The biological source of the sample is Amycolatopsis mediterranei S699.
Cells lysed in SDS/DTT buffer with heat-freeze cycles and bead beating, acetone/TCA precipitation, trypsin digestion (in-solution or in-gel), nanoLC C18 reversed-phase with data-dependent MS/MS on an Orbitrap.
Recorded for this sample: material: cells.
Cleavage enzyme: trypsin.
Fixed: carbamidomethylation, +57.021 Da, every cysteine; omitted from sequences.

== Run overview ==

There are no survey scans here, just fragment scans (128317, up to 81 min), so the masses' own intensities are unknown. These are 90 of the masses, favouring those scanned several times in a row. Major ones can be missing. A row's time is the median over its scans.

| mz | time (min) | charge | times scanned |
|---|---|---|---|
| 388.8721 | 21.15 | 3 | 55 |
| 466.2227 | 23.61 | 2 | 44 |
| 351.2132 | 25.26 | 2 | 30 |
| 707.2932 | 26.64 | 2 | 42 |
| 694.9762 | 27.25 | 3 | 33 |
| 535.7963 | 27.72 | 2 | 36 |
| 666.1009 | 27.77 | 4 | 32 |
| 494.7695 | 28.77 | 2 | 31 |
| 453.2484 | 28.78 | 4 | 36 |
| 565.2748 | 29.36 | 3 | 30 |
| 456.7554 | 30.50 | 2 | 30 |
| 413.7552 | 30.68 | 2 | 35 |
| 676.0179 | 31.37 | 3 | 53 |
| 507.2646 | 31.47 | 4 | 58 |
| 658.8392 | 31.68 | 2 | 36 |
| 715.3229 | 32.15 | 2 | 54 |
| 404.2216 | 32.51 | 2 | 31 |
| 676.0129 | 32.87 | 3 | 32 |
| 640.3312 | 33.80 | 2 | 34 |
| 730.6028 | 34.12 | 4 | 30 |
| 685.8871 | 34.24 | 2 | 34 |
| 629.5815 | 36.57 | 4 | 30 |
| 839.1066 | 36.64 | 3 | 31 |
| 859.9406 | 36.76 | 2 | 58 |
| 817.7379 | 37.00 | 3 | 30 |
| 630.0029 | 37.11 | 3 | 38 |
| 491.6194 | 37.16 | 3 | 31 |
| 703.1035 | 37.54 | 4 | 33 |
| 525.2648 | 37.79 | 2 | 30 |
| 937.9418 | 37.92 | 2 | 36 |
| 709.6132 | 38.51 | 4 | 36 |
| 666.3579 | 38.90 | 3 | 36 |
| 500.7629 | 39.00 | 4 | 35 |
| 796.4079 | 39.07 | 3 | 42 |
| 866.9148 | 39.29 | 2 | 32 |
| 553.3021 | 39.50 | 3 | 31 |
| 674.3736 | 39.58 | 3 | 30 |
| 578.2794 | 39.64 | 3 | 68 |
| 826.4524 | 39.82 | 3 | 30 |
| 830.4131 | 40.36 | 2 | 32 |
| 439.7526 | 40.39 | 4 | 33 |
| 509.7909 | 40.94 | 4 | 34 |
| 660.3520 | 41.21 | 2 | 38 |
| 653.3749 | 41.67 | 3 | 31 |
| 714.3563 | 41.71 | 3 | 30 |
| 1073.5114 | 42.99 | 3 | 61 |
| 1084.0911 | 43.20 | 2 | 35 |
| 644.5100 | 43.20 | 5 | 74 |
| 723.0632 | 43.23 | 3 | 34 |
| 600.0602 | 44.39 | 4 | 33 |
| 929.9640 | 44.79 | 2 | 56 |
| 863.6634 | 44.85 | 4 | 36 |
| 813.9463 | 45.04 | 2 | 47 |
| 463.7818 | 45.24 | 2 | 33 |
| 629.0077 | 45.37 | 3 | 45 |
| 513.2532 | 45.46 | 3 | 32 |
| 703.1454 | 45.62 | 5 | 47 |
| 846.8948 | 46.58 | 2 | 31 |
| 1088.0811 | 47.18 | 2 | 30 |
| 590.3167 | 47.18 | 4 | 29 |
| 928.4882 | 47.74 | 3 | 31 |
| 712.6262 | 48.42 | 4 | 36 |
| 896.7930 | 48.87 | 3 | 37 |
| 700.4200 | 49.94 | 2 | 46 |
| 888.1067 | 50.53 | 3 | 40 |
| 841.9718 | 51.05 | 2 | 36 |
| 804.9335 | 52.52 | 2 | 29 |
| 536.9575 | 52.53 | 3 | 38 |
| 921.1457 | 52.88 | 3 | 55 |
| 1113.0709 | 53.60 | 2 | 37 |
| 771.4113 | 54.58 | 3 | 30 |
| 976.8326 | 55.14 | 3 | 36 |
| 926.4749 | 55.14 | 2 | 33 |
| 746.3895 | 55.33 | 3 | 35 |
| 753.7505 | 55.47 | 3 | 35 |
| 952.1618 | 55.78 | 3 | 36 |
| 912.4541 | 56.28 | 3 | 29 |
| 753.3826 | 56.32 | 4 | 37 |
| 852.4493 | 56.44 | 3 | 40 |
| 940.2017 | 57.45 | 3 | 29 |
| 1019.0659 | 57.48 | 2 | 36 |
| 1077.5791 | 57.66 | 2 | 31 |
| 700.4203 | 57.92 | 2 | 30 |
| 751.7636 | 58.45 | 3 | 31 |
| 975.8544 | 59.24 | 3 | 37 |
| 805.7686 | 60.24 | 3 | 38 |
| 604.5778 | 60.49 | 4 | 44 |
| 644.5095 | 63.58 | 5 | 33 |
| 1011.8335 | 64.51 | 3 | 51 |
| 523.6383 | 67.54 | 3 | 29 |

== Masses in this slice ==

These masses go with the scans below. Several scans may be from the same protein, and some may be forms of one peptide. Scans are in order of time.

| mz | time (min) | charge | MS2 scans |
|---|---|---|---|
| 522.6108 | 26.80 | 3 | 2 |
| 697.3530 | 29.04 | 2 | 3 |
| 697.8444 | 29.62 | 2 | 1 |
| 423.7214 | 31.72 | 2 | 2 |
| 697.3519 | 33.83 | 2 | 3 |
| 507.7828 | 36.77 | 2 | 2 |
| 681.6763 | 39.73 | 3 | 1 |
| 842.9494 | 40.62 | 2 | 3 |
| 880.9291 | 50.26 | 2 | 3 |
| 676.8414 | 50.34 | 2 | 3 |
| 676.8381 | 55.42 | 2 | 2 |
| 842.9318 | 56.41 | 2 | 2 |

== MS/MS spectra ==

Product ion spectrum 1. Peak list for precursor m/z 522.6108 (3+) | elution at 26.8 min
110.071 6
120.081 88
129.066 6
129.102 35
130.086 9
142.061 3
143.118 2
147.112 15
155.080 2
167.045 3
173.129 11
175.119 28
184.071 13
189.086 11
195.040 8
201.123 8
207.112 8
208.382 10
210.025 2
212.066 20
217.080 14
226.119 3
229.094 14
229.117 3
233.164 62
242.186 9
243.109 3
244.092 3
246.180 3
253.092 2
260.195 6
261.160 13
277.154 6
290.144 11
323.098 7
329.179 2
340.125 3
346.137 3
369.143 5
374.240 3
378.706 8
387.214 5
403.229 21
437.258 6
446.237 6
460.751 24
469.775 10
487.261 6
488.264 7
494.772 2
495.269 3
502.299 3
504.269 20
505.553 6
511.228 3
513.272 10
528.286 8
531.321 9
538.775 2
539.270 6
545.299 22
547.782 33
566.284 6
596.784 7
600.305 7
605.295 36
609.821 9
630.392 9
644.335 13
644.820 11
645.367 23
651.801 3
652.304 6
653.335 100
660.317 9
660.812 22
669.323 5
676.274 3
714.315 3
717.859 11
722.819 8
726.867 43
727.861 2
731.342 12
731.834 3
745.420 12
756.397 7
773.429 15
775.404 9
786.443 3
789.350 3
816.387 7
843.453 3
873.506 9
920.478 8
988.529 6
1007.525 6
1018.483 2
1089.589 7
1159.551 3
Shortlist: {"LFSETDKDKQNLK": "99%"}
Marked peaks:
imm. F: 120.081
y1-H2O: 129.102
y1-NH3: 130.086
y1: 147.112
SE-CO internal: 189.086
SE internal: 217.080
a2: 233.164
y2-H2O: 242.186
QN internal: 243.109
y2: 260.195
b2: 261.160
y3: 374.240
y7++: 437.258
y8++: 494.772
y4: 502.299
y9++: 545.299
y10++: 609.821
y5: 630.392
y11-H2O++: 644.335
b11-H2O++: 644.820
y11++: 653.335
y12-H2O++: 717.859
y12++: 726.867
y6: 745.420
y7: 873.506
y8: 988.529
y9: 1089.589
Apparently also in the isolation window: NNQDSSFQNKIDR [z=3] - y1 175.119, b2 229.094, y2 290.144, y3 403.229, y4 531.321, y5 645.367, y6 773.429, y8 1007.525

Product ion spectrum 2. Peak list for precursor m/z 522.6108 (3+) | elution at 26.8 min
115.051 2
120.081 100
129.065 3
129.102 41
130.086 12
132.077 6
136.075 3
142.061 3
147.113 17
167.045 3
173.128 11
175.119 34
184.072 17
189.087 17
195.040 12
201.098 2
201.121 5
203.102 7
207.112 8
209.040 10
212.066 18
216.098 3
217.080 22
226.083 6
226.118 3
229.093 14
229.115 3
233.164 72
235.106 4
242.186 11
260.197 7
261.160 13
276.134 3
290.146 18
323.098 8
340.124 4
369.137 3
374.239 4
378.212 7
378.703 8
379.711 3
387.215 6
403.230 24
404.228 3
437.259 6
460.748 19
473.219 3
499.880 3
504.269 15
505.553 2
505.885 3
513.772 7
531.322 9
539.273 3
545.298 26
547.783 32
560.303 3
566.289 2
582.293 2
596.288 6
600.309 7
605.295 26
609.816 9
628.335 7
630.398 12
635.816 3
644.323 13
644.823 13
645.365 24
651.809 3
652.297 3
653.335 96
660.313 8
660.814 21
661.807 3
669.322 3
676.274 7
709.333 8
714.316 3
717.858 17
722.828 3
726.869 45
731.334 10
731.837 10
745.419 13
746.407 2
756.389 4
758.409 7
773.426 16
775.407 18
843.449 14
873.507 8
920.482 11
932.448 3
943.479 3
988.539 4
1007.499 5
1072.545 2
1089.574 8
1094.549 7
The same precursor as scan 1 and at about the same time. Recurring here: that scan's y6, y7, y7++, y8, y9++, y10++, y11++ and y12++.
Shortlist: {"LFSETDKDKQNLK": "99%"}
Marked peaks:
imm. F: 120.081
y1-H2O: 129.102
y1-NH3: 130.086
y1: 147.113
SE-CO internal: 189.087
FS-CO internal: 207.112
SE internal: 217.080
a2: 233.164
FS internal: 235.106
y2-H2O: 242.186
y2: 260.197
b2: 261.160
y3: 374.239
y7++: 437.259
y9++: 545.298
y10++: 609.816
y5: 630.398
y11-H2O++: 644.323
y11-H2O++ 13C: 644.823
y11++: 653.335
y12-H2O++: 717.858
y12++: 726.869
y6: 745.419
y7: 873.507
y8: 988.539
Apparently also in the isolation window: NNQDSSFQNKIDR [z=3] - y1 175.119, b2 229.093, y2 290.146, y3 403.230, y4 531.322, y5 645.365, y6 773.426, y9 1094.549

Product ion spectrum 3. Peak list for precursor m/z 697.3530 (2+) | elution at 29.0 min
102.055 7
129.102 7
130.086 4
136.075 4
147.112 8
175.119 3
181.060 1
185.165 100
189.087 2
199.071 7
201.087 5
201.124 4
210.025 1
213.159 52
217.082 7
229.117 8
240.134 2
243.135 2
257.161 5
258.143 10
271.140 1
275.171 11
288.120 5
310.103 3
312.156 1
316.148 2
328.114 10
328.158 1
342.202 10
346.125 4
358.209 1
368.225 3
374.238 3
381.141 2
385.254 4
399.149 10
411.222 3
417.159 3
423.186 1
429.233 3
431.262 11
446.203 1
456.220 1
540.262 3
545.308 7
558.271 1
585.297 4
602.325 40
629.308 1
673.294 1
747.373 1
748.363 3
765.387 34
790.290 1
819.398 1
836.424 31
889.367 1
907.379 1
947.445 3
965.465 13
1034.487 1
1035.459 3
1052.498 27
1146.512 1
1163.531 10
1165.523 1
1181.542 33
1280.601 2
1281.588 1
Shortlist: {"LVESEAYGNGVQK": "99%"}
Marked peaks:
imm. E: 102.055
y1-H2O: 129.102
y1-NH3: 130.086
imm. Y: 136.075
y1: 147.112
a2: 185.165
ES-CO internal: 189.087
ES-H2O internal: 199.071
EA internal: 201.087
VE-CO internal: 201.124
b2: 213.159
ES internal: 217.082
VE internal: 229.117
y2-H2O: 257.161
y2-NH3: 258.143
NGV internal: 271.140
y2: 275.171
SEA internal: 288.120
VES internal: 316.148
ESE-H2O internal: 328.114
GNGV internal: 328.158
b3: 342.202
ESE internal: 346.125
y3: 374.238
b4-H2O: 411.222
ESEA internal: 417.159
b4: 429.233
y4: 431.262
b5-H2O: 540.262
y5: 545.308
b5: 558.271
y6-NH3: 585.297
y6: 602.325
b6: 629.308
y7-NH3: 748.363
y7: 765.387
y8-NH3: 819.398
y8: 836.424
y9-H2O: 947.445
y9: 965.465
y10-H2O: 1034.487
y10: 1052.498
y11-H2O: 1163.531
y11: 1181.542
y12: 1280.601

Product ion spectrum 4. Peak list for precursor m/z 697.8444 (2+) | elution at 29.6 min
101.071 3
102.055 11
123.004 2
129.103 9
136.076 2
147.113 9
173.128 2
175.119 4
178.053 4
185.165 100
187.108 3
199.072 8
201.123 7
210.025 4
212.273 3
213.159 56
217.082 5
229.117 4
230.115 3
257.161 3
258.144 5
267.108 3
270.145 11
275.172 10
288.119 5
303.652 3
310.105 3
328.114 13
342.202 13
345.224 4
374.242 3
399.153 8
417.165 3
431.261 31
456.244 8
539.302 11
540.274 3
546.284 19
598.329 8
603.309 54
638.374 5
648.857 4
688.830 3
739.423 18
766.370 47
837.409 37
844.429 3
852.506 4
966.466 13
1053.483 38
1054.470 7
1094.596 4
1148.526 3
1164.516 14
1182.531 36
Relative to scan 3, the neutral mass is about 0.98 Da heavier. The peaks in common include that scan's b2, b3, y1, y2, y3 and y4. Moved by the same mass: scan 3's y5 to 546.284, y6 to 603.309, y7 to 766.370, y8 to 837.409, y10 to 1053.483.
Shortlist: {"LVESEAYGN[Deamidated]GVQK": "99%"}
Marked peaks:
imm. Q: 101.071
imm. E: 102.055
y1-H2O: 129.103
imm. Y: 136.076
y1: 147.113
a2: 185.165
ES-H2O internal: 199.072
VE-CO internal: 201.123
b2: 213.159
ES internal: 217.082
VE internal: 229.117
y2-H2O: 257.161
y2-NH3: 258.144
y2: 275.172
SEA internal: 288.119
b3: 342.202
y3: 374.242
ESEA internal: 417.165
y4: 431.261
y5: 546.284
y6: 603.309
precursor-H2O++: 688.830
y7: 766.370
y8: 837.409
y10: 1053.483
y11-H2O: 1164.516
y11: 1182.531

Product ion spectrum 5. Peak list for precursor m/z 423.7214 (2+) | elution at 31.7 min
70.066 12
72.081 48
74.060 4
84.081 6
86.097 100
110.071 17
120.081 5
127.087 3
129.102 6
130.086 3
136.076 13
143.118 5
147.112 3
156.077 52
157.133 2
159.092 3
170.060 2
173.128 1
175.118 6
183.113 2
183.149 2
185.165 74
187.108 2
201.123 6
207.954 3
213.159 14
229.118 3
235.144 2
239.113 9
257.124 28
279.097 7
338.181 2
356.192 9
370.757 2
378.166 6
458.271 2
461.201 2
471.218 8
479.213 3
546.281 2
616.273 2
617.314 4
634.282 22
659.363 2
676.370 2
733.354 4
Shortlist: {"LVYDVTH": "99%"}
Marked peaks:
imm. V: 72.081
imm. T: 74.060
imm. L/I: 86.097
imm. H: 110.071
imm. Y: 136.076
y1: 156.077
VT-CO internal: 173.128
VT-H2O internal: 183.113
a2: 185.165
VT internal: 201.123
b2: 213.159
y2-H2O: 239.113
y2: 257.124
YD internal: 279.097
y3-H2O: 338.181
y3: 356.192
VYD internal: 378.166
y4: 471.218
YDVT internal: 479.213
y5-H2O: 616.273
y5: 634.282
y6: 733.354

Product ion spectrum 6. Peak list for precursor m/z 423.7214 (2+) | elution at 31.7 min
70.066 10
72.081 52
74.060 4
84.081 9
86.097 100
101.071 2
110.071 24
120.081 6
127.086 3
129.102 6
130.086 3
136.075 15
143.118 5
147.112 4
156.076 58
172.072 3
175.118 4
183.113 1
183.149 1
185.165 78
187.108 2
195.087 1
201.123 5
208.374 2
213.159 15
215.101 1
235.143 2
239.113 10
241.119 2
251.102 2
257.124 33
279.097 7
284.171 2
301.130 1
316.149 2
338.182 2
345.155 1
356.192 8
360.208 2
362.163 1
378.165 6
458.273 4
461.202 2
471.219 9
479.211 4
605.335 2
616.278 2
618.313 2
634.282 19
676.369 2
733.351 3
The same precursor as scan 5 and at about the same time. Shared peaks include scan 5's b2, y1, y2, y3, y4, y5 and y6.
Shortlist: {"LVYDVTH": "99%"}
Marked peaks:
imm. V: 72.081
imm. T: 74.060
imm. L/I: 86.097
imm. H: 110.071
imm. Y: 136.075
y1: 156.076
VT-H2O internal: 183.113
a2: 185.165
DV-CO internal: 187.108
VT internal: 201.123
b2: 213.159
DV internal: 215.101
y2-H2O: 239.113
YD-CO internal: 251.102
y2: 257.124
YD internal: 279.097
DVT internal: 316.149
y3-H2O: 338.182
y3: 356.192
VYD internal: 378.165
y4: 471.219
YDVT internal: 479.211
y5-H2O: 616.278
y5: 634.282
y6: 733.351

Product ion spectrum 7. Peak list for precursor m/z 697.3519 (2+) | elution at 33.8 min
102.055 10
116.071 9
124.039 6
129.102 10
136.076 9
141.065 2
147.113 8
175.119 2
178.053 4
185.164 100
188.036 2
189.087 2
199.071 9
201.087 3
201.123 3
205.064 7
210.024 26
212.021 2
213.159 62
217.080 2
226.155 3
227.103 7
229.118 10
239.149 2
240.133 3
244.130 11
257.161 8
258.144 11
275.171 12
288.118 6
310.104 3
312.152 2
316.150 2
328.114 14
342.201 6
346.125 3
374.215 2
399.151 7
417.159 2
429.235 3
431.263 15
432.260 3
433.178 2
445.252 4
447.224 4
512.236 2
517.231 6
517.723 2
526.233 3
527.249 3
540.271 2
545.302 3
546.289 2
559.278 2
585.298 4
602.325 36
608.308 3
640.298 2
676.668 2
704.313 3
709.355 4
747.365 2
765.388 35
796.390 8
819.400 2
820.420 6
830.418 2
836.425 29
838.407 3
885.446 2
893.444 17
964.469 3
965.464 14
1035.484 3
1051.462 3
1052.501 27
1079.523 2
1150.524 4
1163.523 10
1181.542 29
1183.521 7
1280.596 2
The same precursor as scan 3, but 5 min later. The peaks in common include that scan's y5, y6, y7, y8, y9, y10, y11 and y12.
Shortlist: {"LVESEAYGNGVQK": "99%"}
Marked peaks:
imm. E: 102.055
y1-H2O: 129.102
imm. Y: 136.076
y1: 147.113
a2: 185.164
ES-CO internal: 189.087
ES-H2O internal: 199.071
EA internal: 201.087
VE-CO internal: 201.123
b2: 213.159
ES internal: 217.080
VE internal: 229.118
y2-H2O: 257.161
y2-NH3: 258.144
y2: 275.171
SEA internal: 288.118
VES internal: 316.150
ESE-H2O internal: 328.114
b3: 342.201
ESE internal: 346.125
ESEA internal: 417.159
b4: 429.235
y4: 431.263
b5-H2O: 540.271
y5: 545.302
y6-NH3: 585.298
y6: 602.325
y7: 765.388
y8-NH3: 819.400
y8: 836.425
y9: 965.464
y10-NH3: 1035.484
y10: 1052.501
y11-H2O: 1163.523
y11: 1181.542
y12: 1280.596

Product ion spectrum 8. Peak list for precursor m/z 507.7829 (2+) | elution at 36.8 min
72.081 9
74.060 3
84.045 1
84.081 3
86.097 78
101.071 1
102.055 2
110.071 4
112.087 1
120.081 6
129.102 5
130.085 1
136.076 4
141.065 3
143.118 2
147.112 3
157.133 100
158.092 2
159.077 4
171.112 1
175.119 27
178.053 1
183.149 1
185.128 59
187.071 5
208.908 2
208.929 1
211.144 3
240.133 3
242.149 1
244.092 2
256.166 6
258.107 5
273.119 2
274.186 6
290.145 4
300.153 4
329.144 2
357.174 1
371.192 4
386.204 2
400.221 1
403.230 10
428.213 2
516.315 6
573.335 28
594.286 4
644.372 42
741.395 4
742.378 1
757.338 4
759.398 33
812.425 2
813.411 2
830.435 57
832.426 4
Shortlist: {"ALADAGLIDR": "99%"}
Marked peaks:
imm. L/I: 86.097
imm. R-NH3: 112.087
GL-CO internal: 143.118
a2: 157.133
y1-NH3: 158.092
AD-CO internal: 159.077
GL internal: 171.112
y1: 175.119
b2: 185.128
AD internal: 187.071
AGL internal: 242.149
DAG internal: 244.092
b3: 256.166
ADA internal: 258.107
y2-NH3: 273.119
y2: 290.145
LAD internal: 300.153
DAGL internal: 357.174
b4: 371.192
y3-NH3: 386.204
y3: 403.230
y4: 516.315
y5: 573.335
y6: 644.372
y7-H2O: 741.395
y7-NH3: 742.378
y7: 759.398
y8-H2O: 812.425
y8-NH3: 813.411
y8: 830.435

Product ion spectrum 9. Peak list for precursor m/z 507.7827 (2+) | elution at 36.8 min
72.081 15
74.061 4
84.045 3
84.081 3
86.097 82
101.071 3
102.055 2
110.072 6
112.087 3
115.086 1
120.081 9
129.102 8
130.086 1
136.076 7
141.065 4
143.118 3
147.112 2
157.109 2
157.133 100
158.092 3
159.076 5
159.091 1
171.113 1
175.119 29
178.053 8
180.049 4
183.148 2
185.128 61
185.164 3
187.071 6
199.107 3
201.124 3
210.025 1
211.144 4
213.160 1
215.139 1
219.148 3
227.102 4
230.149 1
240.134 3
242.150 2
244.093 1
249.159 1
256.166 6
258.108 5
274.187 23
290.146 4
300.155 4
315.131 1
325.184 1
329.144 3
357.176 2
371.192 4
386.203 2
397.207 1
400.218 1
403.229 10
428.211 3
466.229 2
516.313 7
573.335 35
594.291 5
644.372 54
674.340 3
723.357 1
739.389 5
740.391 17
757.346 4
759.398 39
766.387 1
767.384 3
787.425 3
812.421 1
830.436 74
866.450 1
Same precursor as scan 8 and at about the same time. Shared peaks include that scan's y1, y2, y3, y4, y5, y6, y7 and y8.
Shortlist: {"ALADAGLIDR": "99%"}
Marked peaks:
imm. L/I: 86.097
imm. R-NH3: 112.087
GL-CO internal: 143.118
y1-H2O: 157.109
a2: 157.133
y1-NH3: 158.092
AD-CO internal: 159.076
GL internal: 171.113
y1: 175.119
b2: 185.128
AD internal: 187.071
AGL internal: 242.150
DAG internal: 244.093
b3: 256.166
ADA internal: 258.108
y2: 290.146
LAD internal: 300.155
ADAG internal: 315.131
DAGL internal: 357.176
b4: 371.192
y3-NH3: 386.203
y3: 403.229
y4: 516.313
y5: 573.335
y6: 644.372
y7: 759.398
y8-H2O: 812.421
y8: 830.436

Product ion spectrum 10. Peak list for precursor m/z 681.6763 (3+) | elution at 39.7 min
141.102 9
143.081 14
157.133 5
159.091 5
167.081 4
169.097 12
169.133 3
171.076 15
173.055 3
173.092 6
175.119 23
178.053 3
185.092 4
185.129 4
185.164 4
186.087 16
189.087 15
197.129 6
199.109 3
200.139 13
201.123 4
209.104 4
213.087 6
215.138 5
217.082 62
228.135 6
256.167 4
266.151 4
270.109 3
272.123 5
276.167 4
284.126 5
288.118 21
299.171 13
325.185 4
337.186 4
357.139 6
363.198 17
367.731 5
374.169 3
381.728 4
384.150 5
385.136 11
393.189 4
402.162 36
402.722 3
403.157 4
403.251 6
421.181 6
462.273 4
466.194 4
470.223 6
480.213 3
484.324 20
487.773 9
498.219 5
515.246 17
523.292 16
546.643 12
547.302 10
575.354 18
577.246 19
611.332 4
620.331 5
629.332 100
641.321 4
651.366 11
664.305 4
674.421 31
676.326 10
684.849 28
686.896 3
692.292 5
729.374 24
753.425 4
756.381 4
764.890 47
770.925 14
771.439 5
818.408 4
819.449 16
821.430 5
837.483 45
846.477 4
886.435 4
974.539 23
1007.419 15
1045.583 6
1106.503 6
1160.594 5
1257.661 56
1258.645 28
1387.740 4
Shortlist: {"TDANIAAEPDAHYVLVSTR": "99%"}
Marked peaks:
AA internal: 143.081
IA-CO internal: 157.133
y1: 175.119
PD-CO internal: 185.092
IA internal: 185.129
AN internal: 186.087
a2: 189.087
NI-CO internal: 200.139
AH internal: 209.104
PD internal: 213.087
b2: 217.082
NI internal: 228.135
IAA internal: 256.167
b3-H2O: 270.109
AAE internal: 272.123
y2: 276.167
PDA internal: 284.126
b3: 288.118
ANI internal: 299.171
y3: 363.198
a4: 374.169
b4-H2O: 384.150
b4-NH3: 385.136
b4: 402.162
PDAH internal: 421.181
y4: 462.273
y8++: 487.773
b5-NH3: 498.219
b5: 515.246
y9++: 523.292
y5: 575.354
y11-H2O++: 620.331
y11++: 629.332
y6: 674.421
y12-H2O++: 684.849
y13++: 729.374
y14-NH3++: 756.381
y14++: 764.890
y15++: 821.430
y7: 837.483
y8: 974.539
y9: 1045.583
y10: 1160.594
y11: 1257.661

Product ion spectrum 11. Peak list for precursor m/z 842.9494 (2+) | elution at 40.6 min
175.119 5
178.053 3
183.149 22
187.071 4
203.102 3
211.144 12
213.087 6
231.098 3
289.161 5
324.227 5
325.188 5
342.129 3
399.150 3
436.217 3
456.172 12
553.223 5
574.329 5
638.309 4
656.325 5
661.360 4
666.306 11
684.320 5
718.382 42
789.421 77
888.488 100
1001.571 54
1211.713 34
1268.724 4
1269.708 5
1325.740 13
Shortlist: {"ETEGGPIIVAGSATLNR": "99%"}
Marked peaks:
y1: 175.119
PI-CO internal: 183.149
EG internal: 187.071
a2: 203.102
PI internal: 211.144
b2-H2O: 213.087
b2: 231.098
y2: 289.161
PII internal: 324.227
GGPI internal: 325.188
b3-H2O: 342.129
b4-H2O: 399.150
b5-H2O: 456.172
b6-H2O: 553.223
y5: 574.329
a7: 656.325
y6: 661.360
b7-H2O: 666.306
b7: 684.320
y7: 718.382
y8: 789.421
y9: 888.488
y10: 1001.571
y12: 1211.713
y13: 1268.724
y14: 1325.740

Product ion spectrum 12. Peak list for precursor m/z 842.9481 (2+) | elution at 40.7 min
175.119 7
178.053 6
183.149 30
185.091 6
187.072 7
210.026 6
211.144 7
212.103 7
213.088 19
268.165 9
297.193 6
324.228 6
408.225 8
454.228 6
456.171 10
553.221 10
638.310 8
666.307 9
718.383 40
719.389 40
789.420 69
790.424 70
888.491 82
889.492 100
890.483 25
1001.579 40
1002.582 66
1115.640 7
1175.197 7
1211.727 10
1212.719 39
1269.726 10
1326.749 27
Same precursor as scan 11 and at about the same time. Recurring here: that scan's y1, y7, y8, y9 and y10.
Shortlist: {"ETEGGPIIVAGSATLNR": "90%"}
Marked peaks:
y1: 175.119
PI-CO internal: 183.149
EG internal: 187.072
PI internal: 211.144
GGP internal: 212.103
b2-H2O: 213.088
GPI internal: 268.165
PII internal: 324.228
b5-H2O: 456.171
b6-H2O: 553.221
b7-H2O: 666.307
y7: 718.383
y15-NH3++: 719.389
y8: 789.420
y8 13C: 790.424
y9: 888.491
y10: 1001.579

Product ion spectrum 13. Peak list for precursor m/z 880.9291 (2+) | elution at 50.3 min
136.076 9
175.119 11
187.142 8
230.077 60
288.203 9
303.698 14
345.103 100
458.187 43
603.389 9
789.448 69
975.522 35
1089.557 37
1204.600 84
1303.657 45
Shortlist: {"NDDLVDNWGETTILR": "99%"}
Marked peaks:
y1: 175.119
b2: 230.077
y2: 288.203
b3: 345.103
b4: 458.187
y5: 603.389
y7: 789.448
y8: 975.522
y9: 1089.557
y10: 1204.600
y11: 1303.657

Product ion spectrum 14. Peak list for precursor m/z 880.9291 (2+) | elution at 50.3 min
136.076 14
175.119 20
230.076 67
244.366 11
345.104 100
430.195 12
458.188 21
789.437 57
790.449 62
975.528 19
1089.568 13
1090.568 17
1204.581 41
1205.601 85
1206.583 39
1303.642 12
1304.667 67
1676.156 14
The same precursor as scan 13 and at about the same time. Shared peaks include scan 13's b2, b3, b4, y1, y7, y8, y9 and y10.
Shortlist: {"NDDLVDNWGETTILR": "99%"}
Marked peaks:
y1: 175.119
b2: 230.076
b3: 345.104
a4: 430.195
b4: 458.188
y7: 789.437
y8: 975.528
y9: 1089.568
y9 13C: 1090.568
y10: 1204.581

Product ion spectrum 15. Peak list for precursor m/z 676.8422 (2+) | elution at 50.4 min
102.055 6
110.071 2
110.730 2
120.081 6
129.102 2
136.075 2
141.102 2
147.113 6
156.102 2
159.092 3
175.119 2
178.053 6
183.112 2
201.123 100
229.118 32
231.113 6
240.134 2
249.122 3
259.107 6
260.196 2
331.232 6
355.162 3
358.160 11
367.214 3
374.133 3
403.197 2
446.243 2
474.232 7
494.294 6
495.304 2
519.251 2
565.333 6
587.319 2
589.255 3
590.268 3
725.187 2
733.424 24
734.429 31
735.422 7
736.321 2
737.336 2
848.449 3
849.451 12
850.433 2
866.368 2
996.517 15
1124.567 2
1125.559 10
Shortlist: {"DIEFDPAAYAIK": "99%"}
Marked peaks:
imm. E: 102.055
imm. F: 120.081
y1-H2O: 129.102
imm. Y: 136.075
y1: 147.113
a2: 201.123
b2: 229.118
PAA internal: 240.134
y2: 260.196
y3: 331.232
DPAA internal: 355.162
b3: 358.160
y7++: 367.214
PAAY internal: 403.197
PAAYA internal: 474.232
y4: 494.294
y5: 565.333
PAAYAI internal: 587.319
y7: 733.424
y8: 848.449
y10: 1124.567

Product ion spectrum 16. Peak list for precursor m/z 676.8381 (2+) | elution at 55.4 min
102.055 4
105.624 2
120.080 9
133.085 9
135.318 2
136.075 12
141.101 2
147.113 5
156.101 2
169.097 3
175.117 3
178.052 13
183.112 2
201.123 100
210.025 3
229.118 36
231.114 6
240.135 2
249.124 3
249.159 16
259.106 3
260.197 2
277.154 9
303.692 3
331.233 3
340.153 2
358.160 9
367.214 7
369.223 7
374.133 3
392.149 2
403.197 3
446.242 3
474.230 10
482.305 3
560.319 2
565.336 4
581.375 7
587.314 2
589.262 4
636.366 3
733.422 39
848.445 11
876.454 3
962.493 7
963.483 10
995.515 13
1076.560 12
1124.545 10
The same precursor as scan 15, but 5 min later. Shared peaks include scan 15's y1, y2, y3, y5, y7, y7++, y8 and y10.
Shortlist: {"DIEFDPAAYAIK": "99%"}
Marked peaks:
imm. E: 102.055
imm. F: 120.080
imm. Y: 136.075
PA-CO internal: 141.101
y1: 147.113
PA internal: 169.097
a2: 201.123
b2: 229.118
PAA internal: 240.135
y2: 260.197
y3: 331.233
b3-H2O: 340.153
b3: 358.160
y7++: 367.214
PAAY internal: 403.197
PAAYA internal: 474.230
y5: 565.336
PAAYAI internal: 587.314
y6: 636.366
y7: 733.422
y8: 848.445
y9: 995.515
y10: 1124.545

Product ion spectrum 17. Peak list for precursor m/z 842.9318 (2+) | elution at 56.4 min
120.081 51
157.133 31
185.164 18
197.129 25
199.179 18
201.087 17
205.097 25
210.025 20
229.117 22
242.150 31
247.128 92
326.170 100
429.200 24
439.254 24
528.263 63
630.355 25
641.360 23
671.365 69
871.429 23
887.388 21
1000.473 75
Shortlist: {"IVDAEITEEPVEILD": "90%"}
Marked peaks:
a2: 185.164
y2-H2O: 229.117
y2: 247.128
EPV internal: 326.170
PVEI internal: 439.254
b5: 528.263
b6: 641.360
b8: 871.429
b9: 1000.473

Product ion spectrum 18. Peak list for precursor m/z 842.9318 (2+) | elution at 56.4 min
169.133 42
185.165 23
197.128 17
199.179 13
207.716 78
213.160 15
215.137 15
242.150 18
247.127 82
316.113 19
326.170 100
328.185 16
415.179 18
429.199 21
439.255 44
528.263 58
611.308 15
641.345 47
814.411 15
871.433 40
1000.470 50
The same precursor as scan 17 and at about the same time. The peaks in common include that scan's b5, b6, b8, b9 and y2.
Shortlist: {"IVDAEITEEPVEILD": "99%"}
Marked peaks:
PV-CO internal: 169.133
a2: 185.165
PV internal: 197.128
b2: 213.160
IT internal: 215.137
y2: 247.127
DAE internal: 316.113
EPV internal: 326.170
b3: 328.185
VDAE internal: 415.179
PVEI internal: 439.255
b5: 528.263
b6: 641.345
y7: 814.411
b8: 871.433
b9: 1000.470

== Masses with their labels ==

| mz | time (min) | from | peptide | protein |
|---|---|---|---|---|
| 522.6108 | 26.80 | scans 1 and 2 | LFSETDKDKQNLK | Bacterial bifunctional deaminase-reductase C-terminal domain-containing protein (A0A9R0NWK7) |
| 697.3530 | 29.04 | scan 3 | LVESEAYGNGVQK | Bacterial bifunctional deaminase-reductase C-terminal domain-containing protein (A0A9R0NWK7) |
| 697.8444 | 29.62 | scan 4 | LVESEAYGN[Deamidated]GVQK | Bacterial bifunctional deaminase-reductase C-terminal domain-containing protein (A0A9R0NWK7) |
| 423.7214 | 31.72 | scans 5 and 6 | LVYDVTH | Bacterial bifunctional deaminase-reductase C-terminal domain-containing protein (A0A9R0NWK7) |
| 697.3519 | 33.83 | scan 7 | LVESEAYGNGVQK | Bacterial bifunctional deaminase-reductase C-terminal domain-containing protein (A0A9R0NWK7) |
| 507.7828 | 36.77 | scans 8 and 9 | ALADAGLIDR | Bacterial bifunctional deaminase-reductase C-terminal domain-containing protein (A0A9R0NWK7) |
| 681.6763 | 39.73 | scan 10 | TDANIAAEPDAHYVLVSTR | Mov34/MPN/PAD-1 family protein (A0A9R0UD29) |
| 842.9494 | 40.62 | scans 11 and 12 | ETEGGPIIVAGSATLNR | Bacterial bifunctional deaminase-reductase C-terminal domain-containing protein (A0A9R0NWK7) |
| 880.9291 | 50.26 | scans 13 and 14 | NDDLVDNWGETTILR | Bacterial bifunctional deaminase-reductase C-terminal domain-containing protein (A0A9R0NWK7) |
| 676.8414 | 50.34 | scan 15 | DIEFDPAAYAIK | Bacterial bifunctional deaminase-reductase C-terminal domain-containing protein (A0A9R0NWK7) |
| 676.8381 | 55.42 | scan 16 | DIEFDPAAYAIK | Bacterial bifunctional deaminase-reductase C-terminal domain-containing protein (A0A9R0NWK7) |
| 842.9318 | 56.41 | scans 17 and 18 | IVDAEITEEPVEILD | Mov34/MPN/PAD-1 family protein (A0A9R0UD29) |

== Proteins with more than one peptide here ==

- Scans 1, 2, 3, 4, 5, 6, 7, 8, 9, 11, 12, 13, 14, 15 and 16: 7 peptides of Bacterial bifunctional deaminase-reductase C-terminal domain-containing protein (RAM_17445, A0A9R0NWK7). These scans cover residues 34-45, 93-107, 117-143 and 159-191 of its 191 residues.
- Scans 10, 17 and 18: 2 peptides of Mov34/MPN/PAD-1 family protein (RAM_39630, A0A9R0UD29). These scans cover residues 91-109 and 121-135 of its 135 residues.